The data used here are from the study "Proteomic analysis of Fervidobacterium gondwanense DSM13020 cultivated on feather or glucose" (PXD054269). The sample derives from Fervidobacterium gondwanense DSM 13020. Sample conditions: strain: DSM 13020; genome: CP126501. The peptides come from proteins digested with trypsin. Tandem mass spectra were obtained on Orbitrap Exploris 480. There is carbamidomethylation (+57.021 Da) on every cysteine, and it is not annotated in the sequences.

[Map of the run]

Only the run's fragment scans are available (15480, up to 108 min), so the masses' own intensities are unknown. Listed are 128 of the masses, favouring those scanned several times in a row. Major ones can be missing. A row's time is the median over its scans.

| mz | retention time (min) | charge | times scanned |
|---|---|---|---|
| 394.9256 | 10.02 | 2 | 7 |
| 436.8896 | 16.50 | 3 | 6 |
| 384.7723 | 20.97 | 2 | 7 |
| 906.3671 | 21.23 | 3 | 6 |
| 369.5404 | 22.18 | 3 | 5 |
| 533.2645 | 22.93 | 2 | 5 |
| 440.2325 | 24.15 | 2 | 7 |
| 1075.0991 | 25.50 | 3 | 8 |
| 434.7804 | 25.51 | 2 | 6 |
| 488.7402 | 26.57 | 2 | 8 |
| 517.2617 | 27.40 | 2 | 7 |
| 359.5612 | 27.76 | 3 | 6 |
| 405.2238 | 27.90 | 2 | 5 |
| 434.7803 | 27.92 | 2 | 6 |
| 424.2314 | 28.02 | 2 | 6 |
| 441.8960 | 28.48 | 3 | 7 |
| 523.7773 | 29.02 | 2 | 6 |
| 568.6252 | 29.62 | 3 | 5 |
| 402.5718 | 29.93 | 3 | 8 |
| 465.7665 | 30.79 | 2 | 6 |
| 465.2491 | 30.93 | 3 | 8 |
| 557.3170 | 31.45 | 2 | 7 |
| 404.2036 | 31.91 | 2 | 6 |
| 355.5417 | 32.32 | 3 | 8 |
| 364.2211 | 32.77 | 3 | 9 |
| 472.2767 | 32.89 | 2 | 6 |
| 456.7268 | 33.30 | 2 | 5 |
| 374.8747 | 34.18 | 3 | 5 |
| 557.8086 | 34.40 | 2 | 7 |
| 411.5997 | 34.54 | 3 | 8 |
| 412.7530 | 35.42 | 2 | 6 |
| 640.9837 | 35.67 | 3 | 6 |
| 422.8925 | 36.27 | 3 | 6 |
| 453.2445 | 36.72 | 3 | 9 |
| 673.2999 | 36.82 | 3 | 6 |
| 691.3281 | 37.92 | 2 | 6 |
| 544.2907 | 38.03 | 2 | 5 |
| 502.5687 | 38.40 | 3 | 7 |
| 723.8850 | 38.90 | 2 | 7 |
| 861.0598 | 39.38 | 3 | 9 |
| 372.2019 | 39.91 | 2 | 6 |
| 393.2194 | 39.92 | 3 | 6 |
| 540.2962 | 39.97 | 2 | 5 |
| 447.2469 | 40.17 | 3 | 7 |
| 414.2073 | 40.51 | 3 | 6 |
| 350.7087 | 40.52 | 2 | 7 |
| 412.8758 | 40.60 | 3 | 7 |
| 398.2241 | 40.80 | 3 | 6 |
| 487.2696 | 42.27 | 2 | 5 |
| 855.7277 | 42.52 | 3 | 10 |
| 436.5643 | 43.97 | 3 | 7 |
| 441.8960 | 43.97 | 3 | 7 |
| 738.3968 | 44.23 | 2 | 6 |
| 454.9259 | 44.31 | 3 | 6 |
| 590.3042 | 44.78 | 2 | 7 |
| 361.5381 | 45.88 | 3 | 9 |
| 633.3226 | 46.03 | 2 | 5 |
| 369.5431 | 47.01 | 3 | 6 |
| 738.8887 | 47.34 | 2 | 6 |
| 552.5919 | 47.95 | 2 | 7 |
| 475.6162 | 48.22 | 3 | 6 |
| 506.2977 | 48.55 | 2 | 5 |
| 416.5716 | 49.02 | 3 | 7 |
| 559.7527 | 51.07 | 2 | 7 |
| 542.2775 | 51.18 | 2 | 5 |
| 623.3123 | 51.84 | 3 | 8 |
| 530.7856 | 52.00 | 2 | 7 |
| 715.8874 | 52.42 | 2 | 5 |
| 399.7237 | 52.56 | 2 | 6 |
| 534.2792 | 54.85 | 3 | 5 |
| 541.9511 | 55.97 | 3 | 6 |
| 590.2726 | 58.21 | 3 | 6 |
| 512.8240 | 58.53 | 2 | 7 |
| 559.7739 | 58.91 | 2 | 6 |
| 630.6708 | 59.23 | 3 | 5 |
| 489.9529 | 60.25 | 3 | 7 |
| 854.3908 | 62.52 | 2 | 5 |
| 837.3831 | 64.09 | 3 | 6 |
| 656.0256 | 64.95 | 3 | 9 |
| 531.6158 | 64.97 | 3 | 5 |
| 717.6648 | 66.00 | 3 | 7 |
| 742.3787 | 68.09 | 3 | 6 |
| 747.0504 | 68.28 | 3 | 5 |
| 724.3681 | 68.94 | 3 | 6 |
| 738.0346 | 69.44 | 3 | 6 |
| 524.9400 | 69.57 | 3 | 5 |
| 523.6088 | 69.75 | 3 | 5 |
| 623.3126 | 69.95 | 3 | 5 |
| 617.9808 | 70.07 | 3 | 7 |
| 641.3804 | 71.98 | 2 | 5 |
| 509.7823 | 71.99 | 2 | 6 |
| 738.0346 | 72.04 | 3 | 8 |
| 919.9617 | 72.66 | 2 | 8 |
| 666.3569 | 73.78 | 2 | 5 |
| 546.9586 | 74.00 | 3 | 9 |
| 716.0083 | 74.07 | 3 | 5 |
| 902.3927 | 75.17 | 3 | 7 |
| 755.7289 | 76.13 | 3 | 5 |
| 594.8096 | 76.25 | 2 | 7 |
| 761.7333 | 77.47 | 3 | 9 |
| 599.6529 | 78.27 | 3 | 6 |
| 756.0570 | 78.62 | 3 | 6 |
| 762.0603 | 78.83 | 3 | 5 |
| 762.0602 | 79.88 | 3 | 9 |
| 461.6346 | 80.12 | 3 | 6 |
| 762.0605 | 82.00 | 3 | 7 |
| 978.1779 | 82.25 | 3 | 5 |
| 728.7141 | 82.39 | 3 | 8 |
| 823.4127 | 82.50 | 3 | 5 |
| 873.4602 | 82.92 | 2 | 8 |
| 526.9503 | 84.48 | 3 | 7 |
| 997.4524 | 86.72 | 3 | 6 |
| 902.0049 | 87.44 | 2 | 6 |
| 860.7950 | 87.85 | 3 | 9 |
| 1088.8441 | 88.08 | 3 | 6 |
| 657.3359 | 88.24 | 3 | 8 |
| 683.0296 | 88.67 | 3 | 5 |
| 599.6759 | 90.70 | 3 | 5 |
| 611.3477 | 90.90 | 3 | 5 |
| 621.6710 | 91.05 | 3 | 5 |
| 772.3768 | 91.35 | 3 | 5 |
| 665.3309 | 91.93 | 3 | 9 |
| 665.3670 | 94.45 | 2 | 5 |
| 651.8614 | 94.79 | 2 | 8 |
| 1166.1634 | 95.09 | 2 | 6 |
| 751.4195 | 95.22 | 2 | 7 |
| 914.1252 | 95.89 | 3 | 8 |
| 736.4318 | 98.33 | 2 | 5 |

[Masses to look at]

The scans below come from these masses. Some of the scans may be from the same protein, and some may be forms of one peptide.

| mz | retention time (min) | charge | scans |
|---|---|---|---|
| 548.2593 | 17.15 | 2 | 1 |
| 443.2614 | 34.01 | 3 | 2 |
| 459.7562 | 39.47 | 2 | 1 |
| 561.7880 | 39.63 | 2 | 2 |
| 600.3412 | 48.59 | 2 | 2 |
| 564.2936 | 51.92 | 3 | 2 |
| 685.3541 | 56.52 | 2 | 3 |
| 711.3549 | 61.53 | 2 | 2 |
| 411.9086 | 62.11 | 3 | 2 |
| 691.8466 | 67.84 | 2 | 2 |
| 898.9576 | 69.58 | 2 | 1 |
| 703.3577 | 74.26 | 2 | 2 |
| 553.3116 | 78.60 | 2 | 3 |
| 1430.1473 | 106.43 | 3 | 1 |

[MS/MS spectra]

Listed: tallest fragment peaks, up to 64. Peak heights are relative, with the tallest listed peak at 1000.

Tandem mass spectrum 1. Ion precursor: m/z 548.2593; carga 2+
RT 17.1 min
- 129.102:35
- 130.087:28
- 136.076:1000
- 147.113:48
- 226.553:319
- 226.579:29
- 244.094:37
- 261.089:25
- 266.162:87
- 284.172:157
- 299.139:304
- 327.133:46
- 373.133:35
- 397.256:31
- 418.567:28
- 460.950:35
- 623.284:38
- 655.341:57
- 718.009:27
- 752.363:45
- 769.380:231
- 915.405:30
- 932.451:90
Peak identities:
- 129.10: y1-H2O+
- 130.09: y1-NH3+
- 136.08: Y immonium
- 147.11: y1+
- 244.09: NE internal
- 266.16: y2-H2O+
- 284.17: y2+
- 299.14: a2+
- 327.13: b2+
- 373.13: NEE internal
- 397.26: y3+
- 655.34: y5+
- 752.36: y6-NH3+
- 769.38: y6+
- 915.41: y7-NH3+
- 932.45: y7+
Matches:
  YYNEEIHK - 0.99
From: Polyamine aminopropyltransferase (speE, A0A1M7SWV7)

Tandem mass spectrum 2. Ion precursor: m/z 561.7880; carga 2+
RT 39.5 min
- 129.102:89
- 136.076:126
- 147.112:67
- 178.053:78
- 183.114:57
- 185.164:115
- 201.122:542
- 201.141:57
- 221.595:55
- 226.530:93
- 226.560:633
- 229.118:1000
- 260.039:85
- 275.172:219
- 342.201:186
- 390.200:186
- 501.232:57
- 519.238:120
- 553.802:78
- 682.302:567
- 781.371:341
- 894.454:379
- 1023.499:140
Peak identities:
- 129.10: y1-H2O+
- 136.08: Y immonium
- 147.11: y1+
- 201.12: a2+
- 229.12: b2+
- 275.17: y3+
- 342.20: b3+
- 390.20: y4+
- 501.23: y5-H2O+
- 519.24: y5+
- 682.30: y6+
- 781.37: y7+
- 894.45: y8+
- 1023.50: y9+
Matches:
  VELVYEDGAK - 0.99
From: Polyamine aminopropyltransferase (speE, A0A1M7SWV7)

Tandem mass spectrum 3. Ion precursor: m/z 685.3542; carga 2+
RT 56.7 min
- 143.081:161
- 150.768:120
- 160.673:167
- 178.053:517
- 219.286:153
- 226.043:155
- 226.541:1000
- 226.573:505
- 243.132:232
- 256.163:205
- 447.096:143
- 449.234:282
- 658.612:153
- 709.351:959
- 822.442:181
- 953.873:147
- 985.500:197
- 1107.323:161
Peak identities:
- 143.08: b2+
- 256.16: b3+
- 449.23: y4+
- 709.35: y6+
- 822.44: y7+
- 985.50: y8+
Matches:
  AAIEYLPYTSNK - 0.99
From: Polyamine aminopropyltransferase (speE, A0A1M7SWV7)

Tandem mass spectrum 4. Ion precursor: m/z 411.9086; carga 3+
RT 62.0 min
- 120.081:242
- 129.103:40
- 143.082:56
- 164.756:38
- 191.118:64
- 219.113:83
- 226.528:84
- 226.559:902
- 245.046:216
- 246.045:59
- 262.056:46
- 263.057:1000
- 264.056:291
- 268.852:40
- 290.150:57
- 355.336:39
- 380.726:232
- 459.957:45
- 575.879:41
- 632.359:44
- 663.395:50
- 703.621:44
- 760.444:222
Peak identities:
- 120.08: F immonium
- 129.10: y1-H2O+
- 143.08: b2+
- 290.15: b3+
- 380.73: y6++
- 663.40: y5+
- 760.44: y6+
Matches:
  AAFALPNFVRK - 0.90
From: Polyamine aminopropyltransferase (speE, A0A1M7SWV7)

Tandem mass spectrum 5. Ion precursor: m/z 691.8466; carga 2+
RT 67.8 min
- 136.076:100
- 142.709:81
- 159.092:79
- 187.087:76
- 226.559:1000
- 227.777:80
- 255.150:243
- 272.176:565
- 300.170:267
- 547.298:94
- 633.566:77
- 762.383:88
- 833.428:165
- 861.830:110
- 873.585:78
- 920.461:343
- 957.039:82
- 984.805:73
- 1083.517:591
Peak identities:
- 136.08: Y immonium
- 159.09: W immonium
- 272.18: a2+
- 300.17: b2+
- 547.30: y4+
- 762.38: y6+
- 833.43: y7+
- 920.46: y8+
- 1083.52: y9+
Matches:
  WLYSAQSPFQR - 0.99
From: Polyamine aminopropyltransferase (speE, A0A1M7SWV7)

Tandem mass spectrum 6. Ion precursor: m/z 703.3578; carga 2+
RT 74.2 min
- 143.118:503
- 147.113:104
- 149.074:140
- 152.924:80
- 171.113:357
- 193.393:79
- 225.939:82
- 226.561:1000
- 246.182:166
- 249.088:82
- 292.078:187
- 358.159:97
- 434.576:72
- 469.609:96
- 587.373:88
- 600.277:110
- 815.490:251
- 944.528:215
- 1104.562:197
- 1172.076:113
Peak identities:
- 143.12: a2+
- 147.11: y1+
- 171.11: b2+
- 246.18: y2+
- 292.08: MC internal
- 358.16: EID internal
- 587.37: y5+
- 815.49: y7+
- 944.53: y8+
- 1104.56: y9+
Matches:
  AVMCEIDELVVK - 0.99
From: Polyamine aminopropyltransferase (speE, A0A1M7SWV7)

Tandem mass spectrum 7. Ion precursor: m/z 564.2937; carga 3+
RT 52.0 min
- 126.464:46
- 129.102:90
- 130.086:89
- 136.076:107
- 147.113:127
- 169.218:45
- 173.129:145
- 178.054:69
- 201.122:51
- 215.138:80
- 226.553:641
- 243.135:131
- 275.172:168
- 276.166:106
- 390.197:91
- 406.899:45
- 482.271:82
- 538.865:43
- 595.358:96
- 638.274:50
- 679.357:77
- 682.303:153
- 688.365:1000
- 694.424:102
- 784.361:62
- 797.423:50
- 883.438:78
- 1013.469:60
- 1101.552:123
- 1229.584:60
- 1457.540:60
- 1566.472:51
Against scan 2, this peptide measures about 568.30 Da heavier. Shared peaks include that scan's y1+, y3+, y4+ and y6+. Shifted by that mass: scan 2's b2+ to 797.42 (b7+ here).
Peak identities:
- 129.10: y1-H2O+
- 130.09: y1-NH3+
- 136.08: Y immonium
- 147.11: y1+
- 173.13: a2+
- 201.12: b2+
- 215.14: EL-CO internal
- 243.14: EL internal
- 275.17: y3+
- 390.20: y4+
- 482.27: PRVE internal
- 595.36: PRVEL internal
- 679.36: y12-H2O++
- 682.30: y6+
- 688.37: y12++
- 694.42: PRVELV internal
- 797.42: b7+
Matches:
  LSDPRVELVYEDGAK - 0.99
From: Polyamine aminopropyltransferase (speE, A0A1M7SWV7)

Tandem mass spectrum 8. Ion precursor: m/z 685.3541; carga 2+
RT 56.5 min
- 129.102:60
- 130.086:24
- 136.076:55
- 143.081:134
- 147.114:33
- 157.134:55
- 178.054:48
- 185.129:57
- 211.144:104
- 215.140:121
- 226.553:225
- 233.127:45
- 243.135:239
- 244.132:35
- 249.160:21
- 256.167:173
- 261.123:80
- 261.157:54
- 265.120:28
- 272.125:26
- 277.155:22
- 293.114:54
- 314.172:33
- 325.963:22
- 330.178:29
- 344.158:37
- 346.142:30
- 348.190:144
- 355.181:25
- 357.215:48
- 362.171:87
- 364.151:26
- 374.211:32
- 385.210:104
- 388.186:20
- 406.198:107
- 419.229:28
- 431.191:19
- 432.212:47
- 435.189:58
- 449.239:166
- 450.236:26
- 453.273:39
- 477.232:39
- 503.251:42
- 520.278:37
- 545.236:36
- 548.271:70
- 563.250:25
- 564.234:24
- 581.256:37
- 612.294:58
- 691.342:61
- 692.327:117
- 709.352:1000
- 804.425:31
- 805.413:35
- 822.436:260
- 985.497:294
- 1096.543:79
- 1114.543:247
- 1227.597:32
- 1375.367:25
Same precursor as scan 3 and at about the same time. Recurring here: scan 3's b2+, b3+, y4+, y6+, y7+ and y8+.
Peak identities:
- 129.10: y1-H2O+
- 130.09: y1-NH3+
- 136.08: Y immonium
- 143.08: b2+
- 147.11: y1+
- 157.13: AI-CO internal
- 185.13: AI internal
- 211.14: LP internal
- 215.14: IE-CO internal
- 233.13: PY-CO internal
- 243.14: IE internal
- 244.13: y2-NH3+
- 249.16: YL-CO internal
- 256.17: b3+
- 261.12: PY internal
- 261.16: y2+
- 265.12: YT internal
- 277.16: YL internal
- 293.11: EY internal
- 314.17: AIE internal
- 330.18: y3-H2O+
- 348.19: y3+
- 355.18: y6++
- 357.22: a4+
- 362.17: PYT internal
- 374.21: YLP internal
- 385.21: b4+
- 388.19: IEY-H2O internal
- 406.20: IEY internal
- 432.21: y4-NH3+
- 449.24: y4+
- 477.23: AIEY internal
- 503.25: EYLP internal
- 520.28: a5+
- 548.27: b5+
- 563.25: PYTSN internal
- 612.29: y5+
- 691.34: y6-H2O+
- 692.33: y6-NH3+
- 709.35: y6+
- 804.43: y7-H2O+
- 805.41: y7-NH3+
- 822.44: y7+
- 985.50: y8+
- 1096.54: y9-H2O+
- 1114.54: y9+
Matches:
  AAIEYLPYTSNK - 0.99
From: Polyamine aminopropyltransferase (speE, A0A1M7SWV7)

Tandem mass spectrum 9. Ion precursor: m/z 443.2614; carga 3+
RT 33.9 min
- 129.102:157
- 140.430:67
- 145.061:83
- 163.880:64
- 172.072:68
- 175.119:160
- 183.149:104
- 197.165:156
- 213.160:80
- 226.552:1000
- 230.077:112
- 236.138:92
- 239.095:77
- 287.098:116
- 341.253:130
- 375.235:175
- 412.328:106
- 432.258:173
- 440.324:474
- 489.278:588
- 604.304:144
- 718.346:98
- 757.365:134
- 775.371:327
Peak identities:
- 145.06: GS internal
- 172.07: GGG internal
- 175.12: y1+
- 213.16: VL internal
- 230.08: GGD internal
- 236.14: y5-H2O++
- 287.10: GGGD internal
- 341.25: b3+
- 375.24: y3+
- 412.33: a4+
- 432.26: y4+
- 440.32: b4+
- 489.28: y5+
- 604.30: y6+
- 718.35: y8+
- 757.37: y9-H2O+
- 775.37: y9+
Matches:
  KVLVIGGGDGGSIR - 0.99
From: Polyamine aminopropyltransferase (speE, A0A1M7SWV7)

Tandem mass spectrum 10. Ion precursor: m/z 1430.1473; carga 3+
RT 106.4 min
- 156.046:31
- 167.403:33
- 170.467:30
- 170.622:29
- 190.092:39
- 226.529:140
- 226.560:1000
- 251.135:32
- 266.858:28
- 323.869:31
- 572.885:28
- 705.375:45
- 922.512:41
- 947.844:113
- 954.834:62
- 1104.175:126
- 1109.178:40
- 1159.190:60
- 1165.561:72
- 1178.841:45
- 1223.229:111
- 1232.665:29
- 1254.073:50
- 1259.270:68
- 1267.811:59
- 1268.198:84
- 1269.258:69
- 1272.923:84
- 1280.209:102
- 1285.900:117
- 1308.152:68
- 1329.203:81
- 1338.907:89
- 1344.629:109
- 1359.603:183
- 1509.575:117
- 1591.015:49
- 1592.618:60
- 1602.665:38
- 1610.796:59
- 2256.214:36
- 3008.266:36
Peak identities: -
Matches: none found

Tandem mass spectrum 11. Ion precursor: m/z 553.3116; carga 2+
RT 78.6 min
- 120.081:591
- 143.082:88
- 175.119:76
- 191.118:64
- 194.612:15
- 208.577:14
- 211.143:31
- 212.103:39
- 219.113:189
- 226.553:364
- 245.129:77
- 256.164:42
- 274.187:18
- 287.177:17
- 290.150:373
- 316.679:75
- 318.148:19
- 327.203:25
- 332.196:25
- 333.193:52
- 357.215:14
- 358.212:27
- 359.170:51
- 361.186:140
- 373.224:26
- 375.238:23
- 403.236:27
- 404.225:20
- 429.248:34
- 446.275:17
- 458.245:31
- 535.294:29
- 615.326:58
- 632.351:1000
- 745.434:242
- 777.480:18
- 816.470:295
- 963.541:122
Relative to scan 4, this peptide measures about 128.10 Da lighter. The peaks in common include scan 4's b2+ and b3+. Moved by the same mass, divided by the ion's charge: scan 4's y5+ to 535.29 (y4+ here), y6+ to 632.35 (y5+ here), y6++ to 316.68 (y5++ here).
Peak identities:
- 120.08: F immonium
- 143.08: b2+
- 175.12: y1+
- 191.12: AF-CO internal
- 211.14: LP internal
- 212.10: PN internal
- 219.11: AF internal
- 274.19: y2+
- 290.15: b3+
- 316.68: y5++
- 332.20: FAL internal
- 333.19: a4+
- 359.17: PNF internal
- 361.19: b4+
- 373.22: y6++
- 403.24: AFAL internal
- 404.23: y3-NH3+
- 429.25: FALP internal
- 535.29: y4+
- 615.33: y5-NH3+
- 632.35: y5+
- 745.43: y6+
- 816.47: y7+
- 963.54: y8+
Matches:
  AAFALPNFVR - 0.99
From: Polyamine aminopropyltransferase (speE, A0A1M7SWV7)

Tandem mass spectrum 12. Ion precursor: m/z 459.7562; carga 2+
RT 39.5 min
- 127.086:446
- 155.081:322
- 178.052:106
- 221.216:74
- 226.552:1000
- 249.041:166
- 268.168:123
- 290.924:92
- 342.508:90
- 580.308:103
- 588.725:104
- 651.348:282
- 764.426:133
Peak identities:
- 127.09: a2+
- 155.08: b2+
- 268.17: b3+
- 580.31: y5+
- 651.35: y6+
- 764.43: y7+
Matches:
  GPLAFATNK - 0.85
From: Iron(III) transport system substrate-binding protein (SAMN02745226_00300, A0A1M7RXN2)

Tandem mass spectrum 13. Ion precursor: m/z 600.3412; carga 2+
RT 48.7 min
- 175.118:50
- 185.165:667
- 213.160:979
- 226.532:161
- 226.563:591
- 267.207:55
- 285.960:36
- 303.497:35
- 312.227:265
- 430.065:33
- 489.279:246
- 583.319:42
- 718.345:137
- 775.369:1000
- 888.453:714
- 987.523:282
Compared with scan 9, this peptide measures about 128.09 Da lighter. Shared peaks include scan 9's y1+, y5+, y8+ and y9+. Shifted by that mass: scan 9's b3+ to 213.16 (b2+ here), b4+ to 312.23 (b3+ here).
Peak identities:
- 175.12: y1+
- 185.17: a2+
- 213.16: b2+
- 312.23: b3+
- 489.28: y5+
- 718.35: y8+
- 775.37: y9+
- 888.45: y10+
- 987.52: y11+
Matches:
  VLVIGGGDGGSIR - 0.99
From: Polyamine aminopropyltransferase (speE, A0A1M7SWV7)

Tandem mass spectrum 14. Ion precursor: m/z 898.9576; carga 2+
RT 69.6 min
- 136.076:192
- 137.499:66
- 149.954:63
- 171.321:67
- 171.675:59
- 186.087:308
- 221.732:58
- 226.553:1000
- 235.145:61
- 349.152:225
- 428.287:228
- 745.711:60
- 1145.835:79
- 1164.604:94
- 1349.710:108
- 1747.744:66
Peak identities:
- 136.08: Y immonium
- 186.09: b2+
- 349.15: b3+
- 428.29: y4+
- 1164.60: y10+
- 1349.71: y12+
Matches:
  ANYVNAYTTLEEPLAK - 0.90
From: Iron(III) transport system substrate-binding protein (SAMN02745226_00300, A0A1M7RXN2)

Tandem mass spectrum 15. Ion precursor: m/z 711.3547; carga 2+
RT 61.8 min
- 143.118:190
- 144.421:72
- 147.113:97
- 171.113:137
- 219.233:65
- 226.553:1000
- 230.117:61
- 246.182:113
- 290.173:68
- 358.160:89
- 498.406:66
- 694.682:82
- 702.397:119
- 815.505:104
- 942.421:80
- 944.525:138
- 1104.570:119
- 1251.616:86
Compared with scan 6, this peptide measures about 15.99 Da heavier. The peaks in common include that scan's b2+, y1+, y2+, y8+ and y9+.
Peak identities:
- 143.12: a2+
- 147.11: y1+
- 171.11: b2+
- 246.18: y2+
- 358.16: EID internal
- 702.40: y6+
- 944.53: y8+
- 1104.57: y9+
- 1251.62: y10+
Matches:
  AVM(+15.99)CEIDELVVK - 0.99
From: Polyamine aminopropyltransferase (speE, A0A1M7SWV7)

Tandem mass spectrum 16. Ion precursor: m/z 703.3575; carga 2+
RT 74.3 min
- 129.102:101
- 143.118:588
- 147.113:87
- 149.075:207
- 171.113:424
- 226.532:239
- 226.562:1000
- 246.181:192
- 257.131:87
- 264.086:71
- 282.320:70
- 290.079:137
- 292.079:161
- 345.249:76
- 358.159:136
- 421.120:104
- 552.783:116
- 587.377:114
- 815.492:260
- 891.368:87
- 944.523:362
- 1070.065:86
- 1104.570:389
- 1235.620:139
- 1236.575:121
The same precursor as scan 6 and at about the same time. Recurring here: that scan's b2+, y1+, y2+, y5+, y7+, y8+ and y9+.
Peak identities:
- 129.10: y1-H2O+
- 143.12: a2+
- 147.11: y1+
- 171.11: b2+
- 246.18: y2+
- 290.08: CE internal
- 292.08: MC internal
- 345.25: y3+
- 358.16: EID internal
- 421.12: MCE internal
- 552.78: y9++
- 587.38: y5+
- 815.49: y7+
- 944.52: y8+
- 1104.57: y9+
- 1235.62: y10+
Matches:
  AVMCEIDELVVK - 0.99
From: Polyamine aminopropyltransferase (speE, A0A1M7SWV7)

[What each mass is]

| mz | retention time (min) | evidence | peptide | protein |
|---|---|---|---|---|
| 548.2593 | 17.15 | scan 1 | YYNEEIHK | speE |
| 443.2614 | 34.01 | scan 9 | KVLVIGGGDGGSIR | speE |
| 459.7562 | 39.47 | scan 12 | GPLAFATNK | Iron(III) transport system substrate-binding protein (A0A1M7RXN2) |
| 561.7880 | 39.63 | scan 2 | VELVYEDGAK | speE |
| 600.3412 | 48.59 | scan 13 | VLVIGGGDGGSIR | speE |
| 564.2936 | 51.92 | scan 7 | LSDPRVELVYEDGAK | speE |
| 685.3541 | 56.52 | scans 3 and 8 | AAIEYLPYTSNK | speE |
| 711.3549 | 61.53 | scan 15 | AVM(+15.99)CEIDELVVK | speE |
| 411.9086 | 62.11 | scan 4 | AAFALPNFVRK | speE |
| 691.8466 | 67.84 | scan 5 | WLYSAQSPFQR | speE |
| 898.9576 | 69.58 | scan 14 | ANYVNAYTTLEEPLAK | Iron(III) transport system substrate-binding protein (A0A1M7RXN2) |
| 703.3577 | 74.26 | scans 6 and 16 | AVMCEIDELVVK | speE |
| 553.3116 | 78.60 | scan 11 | AAFALPNFVR | speE |
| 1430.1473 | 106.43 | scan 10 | unlabelled | - |

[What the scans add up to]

- Scans 1, 2, 3, 4, 5, 6, 7, 8, 9, 11, 13, 15 and 16: 10 peptides of Polyamine aminopropyltransferase (speE, A0A1M7SWV7). These scans cover residues 32-42, 88-101, 112-150 and 269-287 of its 292 residues.
- Scans 12 and 14: 2 peptides of Iron(III) transport system substrate-binding protein (SAMN02745226_00300, A0A1M7RXN2). These scans cover residues 19-34 and 119-127 of its 327 residues.